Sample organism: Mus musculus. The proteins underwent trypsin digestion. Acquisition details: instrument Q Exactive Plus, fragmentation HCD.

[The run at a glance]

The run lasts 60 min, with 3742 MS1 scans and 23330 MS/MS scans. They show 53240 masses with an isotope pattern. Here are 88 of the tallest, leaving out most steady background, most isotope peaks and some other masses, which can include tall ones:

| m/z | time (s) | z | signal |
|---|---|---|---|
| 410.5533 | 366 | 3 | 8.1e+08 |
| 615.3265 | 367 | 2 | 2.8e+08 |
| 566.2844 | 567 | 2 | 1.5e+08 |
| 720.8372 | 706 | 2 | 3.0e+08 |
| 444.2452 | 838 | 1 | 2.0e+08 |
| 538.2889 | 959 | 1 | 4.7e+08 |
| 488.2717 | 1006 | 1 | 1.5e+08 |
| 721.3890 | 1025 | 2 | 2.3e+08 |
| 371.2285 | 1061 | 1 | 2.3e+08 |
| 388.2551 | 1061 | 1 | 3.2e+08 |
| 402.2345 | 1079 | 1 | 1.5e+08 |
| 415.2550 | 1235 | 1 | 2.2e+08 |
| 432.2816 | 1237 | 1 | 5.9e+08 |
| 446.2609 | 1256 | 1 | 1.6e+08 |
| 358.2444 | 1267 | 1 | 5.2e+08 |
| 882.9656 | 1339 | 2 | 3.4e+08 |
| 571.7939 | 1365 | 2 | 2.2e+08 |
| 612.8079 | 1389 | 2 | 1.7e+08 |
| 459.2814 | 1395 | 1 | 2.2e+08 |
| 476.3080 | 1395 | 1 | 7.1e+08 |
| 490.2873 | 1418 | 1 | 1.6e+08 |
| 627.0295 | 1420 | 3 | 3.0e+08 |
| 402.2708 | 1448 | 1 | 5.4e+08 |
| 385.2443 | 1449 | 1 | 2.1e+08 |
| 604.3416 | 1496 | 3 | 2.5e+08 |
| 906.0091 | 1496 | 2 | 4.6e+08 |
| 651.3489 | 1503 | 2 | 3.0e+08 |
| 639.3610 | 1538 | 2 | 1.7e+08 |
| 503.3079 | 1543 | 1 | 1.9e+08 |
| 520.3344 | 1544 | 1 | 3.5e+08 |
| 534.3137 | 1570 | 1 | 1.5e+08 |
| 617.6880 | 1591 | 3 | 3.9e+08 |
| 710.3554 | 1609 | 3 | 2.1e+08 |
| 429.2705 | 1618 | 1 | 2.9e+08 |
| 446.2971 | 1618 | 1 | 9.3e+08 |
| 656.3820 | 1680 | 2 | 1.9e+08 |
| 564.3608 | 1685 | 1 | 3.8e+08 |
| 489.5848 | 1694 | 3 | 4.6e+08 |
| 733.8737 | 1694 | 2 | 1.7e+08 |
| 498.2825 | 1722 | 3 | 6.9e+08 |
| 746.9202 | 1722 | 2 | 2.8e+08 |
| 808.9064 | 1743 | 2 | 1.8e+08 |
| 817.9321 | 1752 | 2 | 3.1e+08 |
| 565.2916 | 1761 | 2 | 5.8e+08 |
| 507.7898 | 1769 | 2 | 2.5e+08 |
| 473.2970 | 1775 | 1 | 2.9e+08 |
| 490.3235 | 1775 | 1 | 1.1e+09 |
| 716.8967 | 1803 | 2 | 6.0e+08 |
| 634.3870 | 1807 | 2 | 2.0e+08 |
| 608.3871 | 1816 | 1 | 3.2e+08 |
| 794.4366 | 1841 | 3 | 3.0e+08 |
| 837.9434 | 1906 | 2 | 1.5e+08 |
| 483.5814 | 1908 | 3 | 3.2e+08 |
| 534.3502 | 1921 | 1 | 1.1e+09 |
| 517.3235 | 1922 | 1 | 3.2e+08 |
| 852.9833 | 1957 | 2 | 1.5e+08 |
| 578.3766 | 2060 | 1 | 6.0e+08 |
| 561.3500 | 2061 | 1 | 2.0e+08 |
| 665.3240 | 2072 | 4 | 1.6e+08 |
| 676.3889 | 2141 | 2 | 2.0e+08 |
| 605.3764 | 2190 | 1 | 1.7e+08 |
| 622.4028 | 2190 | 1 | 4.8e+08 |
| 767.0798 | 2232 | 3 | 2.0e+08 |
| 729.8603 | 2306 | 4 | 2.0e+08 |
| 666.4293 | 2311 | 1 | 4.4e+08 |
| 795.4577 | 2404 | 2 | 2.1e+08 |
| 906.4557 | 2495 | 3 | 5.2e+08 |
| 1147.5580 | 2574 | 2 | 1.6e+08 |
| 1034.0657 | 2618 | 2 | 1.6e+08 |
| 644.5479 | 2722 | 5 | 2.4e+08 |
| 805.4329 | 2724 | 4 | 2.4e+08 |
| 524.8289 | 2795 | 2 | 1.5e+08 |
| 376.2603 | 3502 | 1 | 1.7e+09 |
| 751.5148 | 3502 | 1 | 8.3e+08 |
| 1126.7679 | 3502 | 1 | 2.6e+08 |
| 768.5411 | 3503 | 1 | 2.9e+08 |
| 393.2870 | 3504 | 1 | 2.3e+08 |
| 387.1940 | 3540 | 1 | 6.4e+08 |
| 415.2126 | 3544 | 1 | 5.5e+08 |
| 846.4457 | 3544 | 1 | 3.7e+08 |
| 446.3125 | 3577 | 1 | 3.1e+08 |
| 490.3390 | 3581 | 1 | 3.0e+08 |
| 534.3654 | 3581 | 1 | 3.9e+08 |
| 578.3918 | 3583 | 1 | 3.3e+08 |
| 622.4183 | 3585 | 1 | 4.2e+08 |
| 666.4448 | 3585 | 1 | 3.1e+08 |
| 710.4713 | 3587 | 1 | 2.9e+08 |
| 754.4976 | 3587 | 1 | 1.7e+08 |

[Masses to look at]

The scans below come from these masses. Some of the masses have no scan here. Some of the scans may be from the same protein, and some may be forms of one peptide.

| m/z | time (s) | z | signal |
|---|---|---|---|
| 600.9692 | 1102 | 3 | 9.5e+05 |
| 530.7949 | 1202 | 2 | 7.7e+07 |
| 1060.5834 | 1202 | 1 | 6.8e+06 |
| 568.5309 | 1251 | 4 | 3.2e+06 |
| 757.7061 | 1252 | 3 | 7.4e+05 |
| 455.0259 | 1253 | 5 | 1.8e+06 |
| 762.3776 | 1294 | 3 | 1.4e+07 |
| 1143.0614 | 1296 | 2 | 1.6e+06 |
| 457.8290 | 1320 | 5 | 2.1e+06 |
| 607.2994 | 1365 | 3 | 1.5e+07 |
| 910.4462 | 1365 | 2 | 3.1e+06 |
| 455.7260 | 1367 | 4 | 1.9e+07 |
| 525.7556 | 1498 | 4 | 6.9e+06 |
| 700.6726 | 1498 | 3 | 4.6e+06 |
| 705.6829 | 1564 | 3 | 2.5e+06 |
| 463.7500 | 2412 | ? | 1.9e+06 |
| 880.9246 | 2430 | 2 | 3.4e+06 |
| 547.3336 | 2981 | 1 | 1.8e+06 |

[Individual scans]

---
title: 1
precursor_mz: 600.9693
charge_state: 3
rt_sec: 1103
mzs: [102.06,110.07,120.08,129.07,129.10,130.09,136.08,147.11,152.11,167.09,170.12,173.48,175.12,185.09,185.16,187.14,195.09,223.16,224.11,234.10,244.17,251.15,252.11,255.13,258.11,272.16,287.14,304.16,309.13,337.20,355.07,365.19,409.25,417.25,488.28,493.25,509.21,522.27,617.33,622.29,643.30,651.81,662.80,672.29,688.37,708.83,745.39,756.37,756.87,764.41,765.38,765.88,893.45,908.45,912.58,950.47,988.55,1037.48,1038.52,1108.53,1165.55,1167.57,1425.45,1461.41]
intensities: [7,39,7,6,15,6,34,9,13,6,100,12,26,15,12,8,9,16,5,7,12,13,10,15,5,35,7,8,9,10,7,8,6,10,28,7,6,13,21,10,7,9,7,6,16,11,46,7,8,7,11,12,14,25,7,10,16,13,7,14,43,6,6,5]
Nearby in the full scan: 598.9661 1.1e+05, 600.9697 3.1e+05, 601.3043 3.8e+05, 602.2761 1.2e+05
Candidates:
1. GK(hib)IGGHGAEYGAEALER	90%
Interpreted peaks:
y7	745.39
y11	1165.55
imm(H)	110.07
b2	272.16
imm(Y)	136.08
y4	488.28
y1	175.12
y8	908.45
y5	617.33
y6	688.37
b2-NH3	255.13
y10	1108.53
b9	893.45
y9	1037.48
y15^2+ M+1	765.88
a2	244.17
y15^2+	765.38
y14^2+	708.83
internal-GGH	252.11
y3	417.25
y12^2+	651.81
internal-GGHG	309.13
internal-GH	195.09
y15-NH3^2+	756.87
y2	304.16
y15-H2O^2+	756.37
y12-NH3^2+	643.30
y2-NH3	287.14
imm(E)	102.06
b10-H2O	1038.52
b8	764.41
internal-GH-CO	167.09
internal-GA	129.07
internal-GAE	258.11

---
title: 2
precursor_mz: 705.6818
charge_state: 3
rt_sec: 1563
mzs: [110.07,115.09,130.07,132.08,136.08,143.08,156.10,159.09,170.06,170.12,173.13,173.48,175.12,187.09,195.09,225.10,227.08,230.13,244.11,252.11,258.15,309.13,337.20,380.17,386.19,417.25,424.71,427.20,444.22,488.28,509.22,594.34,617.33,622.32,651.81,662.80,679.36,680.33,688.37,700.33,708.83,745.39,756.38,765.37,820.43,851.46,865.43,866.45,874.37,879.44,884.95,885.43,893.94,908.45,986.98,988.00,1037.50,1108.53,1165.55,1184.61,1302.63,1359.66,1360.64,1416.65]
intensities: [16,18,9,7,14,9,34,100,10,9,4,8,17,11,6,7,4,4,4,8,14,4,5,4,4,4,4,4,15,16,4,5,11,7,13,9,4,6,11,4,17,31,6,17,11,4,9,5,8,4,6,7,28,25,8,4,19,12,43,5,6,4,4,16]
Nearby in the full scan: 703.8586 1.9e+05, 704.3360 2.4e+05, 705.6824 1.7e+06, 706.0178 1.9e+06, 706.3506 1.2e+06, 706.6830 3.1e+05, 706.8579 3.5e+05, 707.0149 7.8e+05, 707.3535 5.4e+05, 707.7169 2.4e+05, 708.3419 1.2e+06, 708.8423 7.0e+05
Compared with scan 1, this peptide measures about 314.14 Da heavier. Shared peaks include that scan's y7, y8, y9, y10, y11, y12^2+, y14^2+ and y15^2+.
Candidates:
1. AAWGK(lac)IGGHGAEYGAEALER	90%
Interpreted peaks:
imm(W)	159.09
y11	1165.55
y7	745.39
y17^2+	893.94
y8	908.45
y9	1037.50
a2	115.09
y15^2+	765.37
y1	175.12
y14^2+	708.83
y4	488.28
imm(H)	110.07
y14	1416.65
internal-WGK(lac)	444.22
imm(Y)	136.08
internal-GK(lac)	258.15
y12^2+	651.81
y10	1108.53
y5	617.33
y6	688.37
y16^2+	865.43
b2	143.08
internal-GGH	252.11
y18^2+	986.98
y17-NH3^2+	885.43
y13^2+	680.33
y12	1302.63
internal-GH	195.09
y15-H2O^2+	756.38
y3	417.25
internal-WG	244.11
b4	386.19
internal-GGHG	309.13

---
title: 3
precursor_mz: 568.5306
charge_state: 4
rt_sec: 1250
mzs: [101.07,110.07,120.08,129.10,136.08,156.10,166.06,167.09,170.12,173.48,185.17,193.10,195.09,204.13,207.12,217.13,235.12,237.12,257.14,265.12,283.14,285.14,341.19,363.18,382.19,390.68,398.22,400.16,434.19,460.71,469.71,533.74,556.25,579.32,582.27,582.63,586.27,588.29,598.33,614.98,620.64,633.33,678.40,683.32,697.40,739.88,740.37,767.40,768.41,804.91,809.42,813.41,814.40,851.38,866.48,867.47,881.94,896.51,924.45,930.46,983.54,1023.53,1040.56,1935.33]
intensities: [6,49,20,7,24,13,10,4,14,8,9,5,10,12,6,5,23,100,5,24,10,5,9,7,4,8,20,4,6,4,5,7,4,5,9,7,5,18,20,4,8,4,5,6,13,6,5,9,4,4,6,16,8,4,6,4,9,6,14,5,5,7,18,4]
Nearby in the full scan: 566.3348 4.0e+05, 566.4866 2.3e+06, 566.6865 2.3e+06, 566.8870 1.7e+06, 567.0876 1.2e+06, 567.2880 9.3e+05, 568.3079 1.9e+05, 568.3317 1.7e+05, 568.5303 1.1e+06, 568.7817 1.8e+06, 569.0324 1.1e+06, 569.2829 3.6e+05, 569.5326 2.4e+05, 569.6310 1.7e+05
Candidates:
1. TYFPHFDVSHGSAQVK(lac)GHGK	90%
Interpreted peaks:
a2	237.12
imm(H)	110.07
imm(Y)	136.08
b2	265.12
internal-PH	235.12
imm(F)	120.08
y5	598.33
y4	398.22
y16^3+	588.29
y10	1040.56
y15^2+	813.41
y6	697.40
y2	204.13
internal-HG	195.09
y16^2+	881.94
y3	341.19
y17^3+	620.64
y10-NH3	1023.53
y1-H2O	129.10
internal-PH-CO	207.12
imm(Q)	101.07
internal-PHFDVS	683.32
y14^2+	739.88
y8	896.51
y9	983.54
internal-HF	285.14
y17^2+	930.46
internal-HF-CO	257.14
y15-NH3^2+	804.91
internal-FPH	382.19
internal-HFD	400.16
internal-HG-CO	167.09

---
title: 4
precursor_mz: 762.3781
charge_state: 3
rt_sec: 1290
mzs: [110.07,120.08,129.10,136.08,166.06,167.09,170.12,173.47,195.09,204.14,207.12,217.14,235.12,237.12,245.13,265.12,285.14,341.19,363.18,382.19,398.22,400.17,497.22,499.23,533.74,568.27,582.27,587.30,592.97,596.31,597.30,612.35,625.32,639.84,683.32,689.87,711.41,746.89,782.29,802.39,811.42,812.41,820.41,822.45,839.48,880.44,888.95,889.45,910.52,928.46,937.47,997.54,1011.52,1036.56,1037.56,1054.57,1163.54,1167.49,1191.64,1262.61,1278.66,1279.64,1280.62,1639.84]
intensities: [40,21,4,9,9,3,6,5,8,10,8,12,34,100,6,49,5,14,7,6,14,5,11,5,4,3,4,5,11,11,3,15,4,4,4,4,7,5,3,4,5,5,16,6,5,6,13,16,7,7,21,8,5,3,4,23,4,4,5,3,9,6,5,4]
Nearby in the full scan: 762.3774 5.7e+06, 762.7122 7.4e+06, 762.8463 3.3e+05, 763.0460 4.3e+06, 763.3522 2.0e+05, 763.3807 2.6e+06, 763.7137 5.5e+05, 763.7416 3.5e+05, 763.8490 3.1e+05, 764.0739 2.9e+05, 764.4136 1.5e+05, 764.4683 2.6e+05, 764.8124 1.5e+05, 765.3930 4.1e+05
Against scan 3, this peptide measures about 14.02 Da heavier. Shared peaks include that scan's b2, y2, y3 and y4. Moved by the same mass: that scan's y5 to 612.35, y6 to 711.41, y8 to 910.52, y9 to 997.54, y10 to 1054.57.
Candidates:
1. TYFPHFDVSHGSAQVK(hib)GHGK	90%
Interpreted peaks:
a2	237.12
b2	265.12
imm(H)	110.07
internal-PH	235.12
y10	1054.57
imm(F)	120.08
y17^2+	937.47
y16^2+ M+1	889.45
y15^2+	820.41
y5	612.35
y4	398.22
y3	341.19
y16^2+	888.95
y11^2+	596.31
internal-PHFD	497.22
y2	204.14
imm(Y)	136.08
y12	1278.66
internal-HG	195.09
y9	997.54
internal-PH-CO	207.12
y6	711.41
y8	910.52
y17-H2O^2+	928.46
internal-FPH	382.19
internal-FP	245.13
y16-NH3^2+	880.44
y7-NH3	822.45
y11	1191.64
y14^2+	746.89
internal-HF	285.14
internal-HFD	400.17
y7	839.48
y15-H2O^2+	811.42
y11-H2O^2+	587.30
internal-HFDV	499.23
y10-NH3	1037.56
y12^2+	639.84
internal-PHFDVS	683.32
y15	1639.84
y1-H2O	129.10
y10-H2O	1036.56
internal-HG-CO	167.09

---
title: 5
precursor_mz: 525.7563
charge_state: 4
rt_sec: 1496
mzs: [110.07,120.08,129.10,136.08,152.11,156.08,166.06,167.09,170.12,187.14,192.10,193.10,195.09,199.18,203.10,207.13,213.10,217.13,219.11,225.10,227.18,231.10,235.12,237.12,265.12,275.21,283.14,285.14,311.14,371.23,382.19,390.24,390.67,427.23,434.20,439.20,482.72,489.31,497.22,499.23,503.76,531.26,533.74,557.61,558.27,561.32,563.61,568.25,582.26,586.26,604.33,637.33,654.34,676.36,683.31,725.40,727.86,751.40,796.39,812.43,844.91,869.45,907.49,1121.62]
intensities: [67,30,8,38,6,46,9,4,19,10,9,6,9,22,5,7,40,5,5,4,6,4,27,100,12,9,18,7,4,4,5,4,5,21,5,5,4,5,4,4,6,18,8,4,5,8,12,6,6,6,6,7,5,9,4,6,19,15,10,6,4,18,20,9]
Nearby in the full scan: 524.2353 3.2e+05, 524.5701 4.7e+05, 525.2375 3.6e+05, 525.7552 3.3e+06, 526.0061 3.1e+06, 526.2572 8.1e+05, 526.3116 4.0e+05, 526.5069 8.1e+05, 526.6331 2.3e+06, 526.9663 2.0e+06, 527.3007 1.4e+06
Compared with scan 4, the neutral mass is about 185.12 Da lighter. Shared peaks include that scan's b2. Shifted by that mass: that scan's y3 to 156.08 (y1 here), y4 to 213.10 (y2 here), y5 to 427.23 (y3 here), y8 to 725.40 (y6 here), y9 to 812.43 (y7 here).
Candidates:
1. TYFPHFDVSHGSAQVK(hib)GH	90%
Interpreted peaks:
a2	237.12
imm(H)	110.07
y1	156.08
y2	213.10
imm(Y)	136.08
imm(F)	120.08
internal-PH	235.12
y3	427.23
y13^2+	727.86
y14^3+	531.26
internal-YF-CO	283.14
y8	869.45
y15^3+	563.61
b2	265.12
y14^2+	796.39
y2-H2O	195.09
internal-PH-CO	207.13
y5-NH3	637.33
internal-HF	285.14
y6	725.40
y9^2+	503.76
y7	812.43
y15^2+	844.91
internal-PHFDVS	683.31
internal-VK(hib)G	371.23
internal-PHFD	497.22
internal-HFDV	499.23
internal-SH	225.10
internal-YF	311.14

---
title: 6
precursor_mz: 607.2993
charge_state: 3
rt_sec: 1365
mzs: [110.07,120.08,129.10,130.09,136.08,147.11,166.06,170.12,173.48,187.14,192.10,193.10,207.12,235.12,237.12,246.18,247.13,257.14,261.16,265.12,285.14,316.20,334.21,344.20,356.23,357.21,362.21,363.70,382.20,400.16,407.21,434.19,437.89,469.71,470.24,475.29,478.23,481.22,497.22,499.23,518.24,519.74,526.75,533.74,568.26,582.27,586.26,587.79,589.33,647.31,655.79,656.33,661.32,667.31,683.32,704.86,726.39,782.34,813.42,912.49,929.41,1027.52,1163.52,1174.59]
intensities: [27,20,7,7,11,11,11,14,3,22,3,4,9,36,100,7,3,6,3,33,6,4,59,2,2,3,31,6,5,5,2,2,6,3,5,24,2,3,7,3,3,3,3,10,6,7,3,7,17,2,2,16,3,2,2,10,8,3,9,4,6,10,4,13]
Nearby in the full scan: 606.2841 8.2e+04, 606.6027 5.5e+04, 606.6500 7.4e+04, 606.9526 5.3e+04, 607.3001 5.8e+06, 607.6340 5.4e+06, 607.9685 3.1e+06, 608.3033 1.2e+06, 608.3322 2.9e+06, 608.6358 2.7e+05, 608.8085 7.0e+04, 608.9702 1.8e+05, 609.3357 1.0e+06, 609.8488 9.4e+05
Against scan 5, the neutral mass is about 280.12 Da lighter. Recurring here: scan 5's b2. Shifted by that mass, divided by the ion's charge: that scan's y3 to 147.11 (y1 here), y8 to 589.33 (y6 here), y9^2+ to 363.70 (y7^2+ here), y13^2+ to 587.79 (y11^2+ here), y14^2+ to 656.33 (y12^2+ here).
Candidates:
1. TYFPHFDVSHGSAQVK	99%
Interpreted peaks:
a2	237.12
internal-PH	235.12
b2	265.12
imm(H)	110.07
imm(F)	120.08
y6	589.33
y12^2+	656.33
y11	1174.59
y1	147.11
imm(Y)	136.08
y13^2+	704.86
y10	1027.52
y8	813.42
internal-PH-CO	207.12
y7	726.39
y1-NH3	130.09
internal-PHFD	497.22
y1-H2O	129.10
y11^2+	587.79
y2	246.18
internal-HF	285.14
internal-HF-CO	257.14
y7^2+	363.70
y13^3+	470.24
internal-HFD	400.16
y9	912.49
internal-HFDV	499.23
y3-NH3	357.21
y3-H2O	356.23
internal-PHFDVS	683.32
y8^2+	407.21

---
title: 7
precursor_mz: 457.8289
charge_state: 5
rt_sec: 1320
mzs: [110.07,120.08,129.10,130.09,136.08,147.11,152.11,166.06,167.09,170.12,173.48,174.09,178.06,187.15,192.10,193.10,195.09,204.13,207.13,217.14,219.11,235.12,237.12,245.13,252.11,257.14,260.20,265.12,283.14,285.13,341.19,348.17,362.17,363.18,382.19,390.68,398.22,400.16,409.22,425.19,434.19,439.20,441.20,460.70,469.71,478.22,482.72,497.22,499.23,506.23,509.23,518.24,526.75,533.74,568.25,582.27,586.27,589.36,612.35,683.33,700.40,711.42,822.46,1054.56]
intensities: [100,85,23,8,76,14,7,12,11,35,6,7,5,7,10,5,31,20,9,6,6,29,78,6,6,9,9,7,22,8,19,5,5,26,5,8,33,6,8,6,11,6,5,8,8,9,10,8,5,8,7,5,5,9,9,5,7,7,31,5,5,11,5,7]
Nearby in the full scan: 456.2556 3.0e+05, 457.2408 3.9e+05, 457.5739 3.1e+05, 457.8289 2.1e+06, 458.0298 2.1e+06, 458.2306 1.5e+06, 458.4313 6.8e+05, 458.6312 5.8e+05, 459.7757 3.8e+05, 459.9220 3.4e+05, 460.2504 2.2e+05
Candidates:
1. TYFPHFDVSHGSAQVK(hib)GHGK	40%
Interpreted peaks:
imm(H)	110.07
imm(F)	120.08
a2	237.12
imm(Y)	136.08
y4	398.22
internal-HG	195.09
y5	612.35
internal-PH	235.12
y1-H2O	129.10
y2	204.13
y3	341.19
y1	147.11
internal-HG-CO	167.09
y6	711.42
internal-HF-CO	257.14
internal-PH-CO	207.13
internal-HF	285.13
internal-K(hib)GH	409.22
y1-NH3	130.09
internal-PHFD	497.22
y10	1054.56
b2	265.12
internal-HFD	400.16
internal-DVSH	439.20
internal-FP-CO	217.14
internal-FP	245.13
internal-GHG	252.11
internal-HFDV	499.23
internal-FPH	382.19

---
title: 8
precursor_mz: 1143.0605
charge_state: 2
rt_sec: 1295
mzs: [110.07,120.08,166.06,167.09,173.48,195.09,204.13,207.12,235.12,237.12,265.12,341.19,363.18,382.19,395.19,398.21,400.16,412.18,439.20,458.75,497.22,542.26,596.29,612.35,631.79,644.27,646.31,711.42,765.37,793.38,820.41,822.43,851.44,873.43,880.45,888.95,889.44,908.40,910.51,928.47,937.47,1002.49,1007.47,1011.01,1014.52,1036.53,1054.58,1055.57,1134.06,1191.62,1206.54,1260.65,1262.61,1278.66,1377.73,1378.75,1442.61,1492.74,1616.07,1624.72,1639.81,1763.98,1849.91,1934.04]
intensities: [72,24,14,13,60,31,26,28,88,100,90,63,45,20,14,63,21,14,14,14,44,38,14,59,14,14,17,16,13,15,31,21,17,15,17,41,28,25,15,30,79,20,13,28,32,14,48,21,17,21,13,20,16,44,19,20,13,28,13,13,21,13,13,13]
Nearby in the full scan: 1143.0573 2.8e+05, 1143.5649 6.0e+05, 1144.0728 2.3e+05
The same neutral mass as scan 4, in a different charge state and at about the same time. The peaks in common include that scan's y8, y10, y11, y12, y15, y15^2+, y16^2+ and y17^2+.
Candidates:
1. TYFPHFDVSHGSAQVK(hib)GHGK	90%
Interpreted peaks:
a2	237.12
b2	265.12
internal-PH	235.12
y17^2+	937.47
imm(H)	110.07
y3	341.19
y4	398.21
y5	612.35
y10	1054.58
internal-PHFD	497.22
y12	1278.66
y16^2+	888.95
internal-HG	195.09
y15^2+	820.41
y17-H2O^2+	928.47
internal-PH-CO	207.12
y18^2+	1011.01
y14	1492.74
y2	204.13
b7	908.40
imm(F)	120.08
y11	1191.62
y15	1639.81
internal-HFD	400.16
internal-FPH	382.19
y18-NH3^2+	1002.49
y12-H2O	1260.65
y13	1377.73
y16-NH3^2+	880.45
precursor-H2O^2+	1134.06
b5	646.31
y6	711.42
y8	910.51
internal-PHFDV	596.29
b3	412.18
internal-HG-CO	167.09
b8	1007.47

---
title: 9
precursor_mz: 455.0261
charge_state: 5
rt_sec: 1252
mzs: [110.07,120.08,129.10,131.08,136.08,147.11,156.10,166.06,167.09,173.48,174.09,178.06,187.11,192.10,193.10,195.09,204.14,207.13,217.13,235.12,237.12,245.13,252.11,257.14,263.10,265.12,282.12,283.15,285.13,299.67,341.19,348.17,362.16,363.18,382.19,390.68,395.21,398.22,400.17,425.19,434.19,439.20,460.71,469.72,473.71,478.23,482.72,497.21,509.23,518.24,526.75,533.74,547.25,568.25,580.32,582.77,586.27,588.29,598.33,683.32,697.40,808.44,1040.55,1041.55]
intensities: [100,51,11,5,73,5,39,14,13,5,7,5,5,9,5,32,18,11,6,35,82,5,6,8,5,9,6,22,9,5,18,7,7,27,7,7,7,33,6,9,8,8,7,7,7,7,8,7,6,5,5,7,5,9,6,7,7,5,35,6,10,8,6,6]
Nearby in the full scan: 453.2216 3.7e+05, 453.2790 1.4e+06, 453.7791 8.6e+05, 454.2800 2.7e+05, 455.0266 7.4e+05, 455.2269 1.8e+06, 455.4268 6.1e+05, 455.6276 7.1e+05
Candidates:
1. TYFPHFDVSHGSAQVK(lac)GHGK	40%
Interpreted peaks:
imm(H)	110.07
a2	237.12
imm(Y)	136.08
imm(F)	120.08
internal-PH	235.12
y5	598.33
y4	398.22
internal-HG	195.09
y3	341.19
y2	204.14
internal-HG-CO	167.09
y1-H2O	129.10
internal-PH-CO	207.13
y6	697.40
internal-HF	285.13
b2	265.12
internal-HF-CO	257.14
y7-NH3	808.44
internal-K(lac)GH	395.21
internal-PHFD	497.21
internal-FPH	382.19
b4	509.23
internal-HFD	400.17
internal-FP-CO	217.13
internal-GHG	252.11
y10 M+1	1041.55
internal-SHG	282.12
y10	1040.55
y2-NH3	187.11
y1	147.11
y5^2+	299.67
internal-FP	245.13
y16^3+	588.29
internal-FD	263.10

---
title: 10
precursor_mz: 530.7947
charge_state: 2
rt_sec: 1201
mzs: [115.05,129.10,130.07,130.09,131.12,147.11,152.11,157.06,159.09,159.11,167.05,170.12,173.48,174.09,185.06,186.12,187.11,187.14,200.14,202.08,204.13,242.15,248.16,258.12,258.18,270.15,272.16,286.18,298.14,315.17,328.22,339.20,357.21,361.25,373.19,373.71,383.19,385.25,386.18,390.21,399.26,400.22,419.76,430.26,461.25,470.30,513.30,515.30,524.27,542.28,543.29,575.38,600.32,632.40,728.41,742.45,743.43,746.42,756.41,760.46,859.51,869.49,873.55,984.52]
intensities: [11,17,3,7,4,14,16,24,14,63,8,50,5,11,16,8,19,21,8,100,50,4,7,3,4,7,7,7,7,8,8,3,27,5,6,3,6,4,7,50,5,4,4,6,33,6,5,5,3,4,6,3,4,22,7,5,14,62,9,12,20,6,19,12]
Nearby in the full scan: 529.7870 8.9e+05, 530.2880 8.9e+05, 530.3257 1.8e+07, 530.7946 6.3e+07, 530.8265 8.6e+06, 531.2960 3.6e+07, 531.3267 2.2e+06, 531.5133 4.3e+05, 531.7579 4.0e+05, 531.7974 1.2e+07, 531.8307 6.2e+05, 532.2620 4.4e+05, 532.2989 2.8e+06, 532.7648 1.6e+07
Candidates:
1. SNIK(hib)AAWGK	90%
Interpreted peaks:
b2	202.08
y6	746.42
y3	390.21
y2	204.13
y4	461.25
internal-K(hib)AA	357.21
y7	859.51
y2-NH3	187.11
y1-H2O	129.10
b2-NH3	185.06
imm(W)	159.09
y1	147.11
a2	174.09
internal-IK(hib)	328.22
y2-H2O	186.12
b3	315.17
b3-NH3	298.14
y1-NH3	130.09
internal-K(hib)A	286.18
internal-AAWG	386.18
y7^2+	430.26
internal-IK(hib)AA	470.30
internal-K(hib)AAW	543.29
y3-NH3	373.19
internal-IK(hib)A	399.26
internal-NIK(hib)A	513.30
internal-K(hib)A-CO	258.18
internal-AW	258.12
y6^2+	373.71

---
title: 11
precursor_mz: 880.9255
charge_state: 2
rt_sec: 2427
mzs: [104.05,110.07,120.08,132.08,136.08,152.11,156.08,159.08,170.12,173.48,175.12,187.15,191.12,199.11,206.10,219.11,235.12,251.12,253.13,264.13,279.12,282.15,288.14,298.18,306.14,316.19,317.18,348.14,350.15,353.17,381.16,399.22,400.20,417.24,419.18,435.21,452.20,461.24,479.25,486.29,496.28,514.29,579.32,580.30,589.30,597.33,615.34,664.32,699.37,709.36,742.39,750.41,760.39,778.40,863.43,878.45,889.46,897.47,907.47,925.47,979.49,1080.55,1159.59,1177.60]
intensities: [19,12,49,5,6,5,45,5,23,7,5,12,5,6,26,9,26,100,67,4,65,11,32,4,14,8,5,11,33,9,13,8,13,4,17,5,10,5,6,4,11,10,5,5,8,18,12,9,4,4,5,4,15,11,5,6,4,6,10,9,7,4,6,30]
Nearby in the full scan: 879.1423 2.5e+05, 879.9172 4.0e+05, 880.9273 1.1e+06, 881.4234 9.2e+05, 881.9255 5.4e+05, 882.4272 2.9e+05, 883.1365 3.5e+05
Candidates:
1. MFASFPTTK(hib)TYFPH	90%
Interpreted peaks:
a2	251.12
y2	253.13
b2	279.12
imm(F)	120.08
y1	156.08
b3	350.15
internal-FAS-H2O	288.14
y9	1177.60
y2-H2O	235.12
imm(M)	104.05
b4-H2O	419.18
internal-FAS	306.14
y3	400.20
imm(H)	110.07
internal-PTTK(hib)T	615.34
internal-PTTK(hib)TY	778.40
internal-PTTK(hib)	514.29
y5	664.32
internal-FA	219.11
y9^2+	589.30
internal-TTK(hib)-H2O	399.22
internal-TK(hib)	316.19
y7	979.49
y9-H2O	1159.59
internal-K(hib)TY	479.25
internal-PT	199.11
imm(Y)	136.08
y6	878.45
y9-H2O^2+	580.30
internal-FA-CO	191.12
internal-AS	159.08
internal-K(hib)TY-H2O	461.24
internal-TTK(hib)	417.24
y8	1080.55
internal-TK(hib)-H2O	298.18

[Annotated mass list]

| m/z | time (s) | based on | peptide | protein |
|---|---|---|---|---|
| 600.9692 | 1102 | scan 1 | GK(hib)IGGHGAEYGAEALER | Hba (or a close relative) |
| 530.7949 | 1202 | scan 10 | SNIK(hib)AAWGK | Hba (or a close relative) |
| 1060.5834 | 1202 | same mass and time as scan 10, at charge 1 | SNIK(hib)AAWGK | Hba (or a close relative) |
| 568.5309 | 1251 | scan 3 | TYFPHFDVSHGSAQVK(lac)GHGK | Hba (or a close relative) |
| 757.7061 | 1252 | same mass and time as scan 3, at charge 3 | TYFPHFDVSHGSAQVK(lac)GHGK | Hba (or a close relative) |
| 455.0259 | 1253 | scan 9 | TYFPHFDVSHGSAQVK(lac)GHGK (only a guess) | Hba (or a close relative), if the peptide is right |
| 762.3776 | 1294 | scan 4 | TYFPHFDVSHGSAQVK(hib)GHGK | Hba (or a close relative) |
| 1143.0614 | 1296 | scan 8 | TYFPHFDVSHGSAQVK(hib)GHGK | Hba (or a close relative) |
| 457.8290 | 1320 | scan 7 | TYFPHFDVSHGSAQVK(hib)GHGK (only a guess) | Hba (or a close relative), if the peptide is right |
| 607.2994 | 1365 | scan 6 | TYFPHFDVSHGSAQVK | Hba (or a close relative) |
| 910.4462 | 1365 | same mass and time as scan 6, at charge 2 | TYFPHFDVSHGSAQVK | Hba (or a close relative) |
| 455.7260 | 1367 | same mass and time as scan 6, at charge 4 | TYFPHFDVSHGSAQVK | Hba (or a close relative) |
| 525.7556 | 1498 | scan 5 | TYFPHFDVSHGSAQVK(hib)GH | Hba (or a close relative) |
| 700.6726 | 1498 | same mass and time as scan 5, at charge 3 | TYFPHFDVSHGSAQVK(hib)GH | Hba (or a close relative) |
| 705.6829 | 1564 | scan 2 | AAWGK(lac)IGGHGAEYGAEALER | Hba (or a close relative) |
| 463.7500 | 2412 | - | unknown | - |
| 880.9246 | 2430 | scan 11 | MFASFPTTK(hib)TYFPH | Hba (or a close relative) |
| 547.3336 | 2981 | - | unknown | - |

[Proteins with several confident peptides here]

- Scans 1, 2, 3, 4, 5, 6, 8, 10 and 11: 7 peptides of Hemoglobin subunit alpha (Hba, P01942). These scans cover residues 9-61 of its 142 residues. Scans 7 and 9 may belong here too.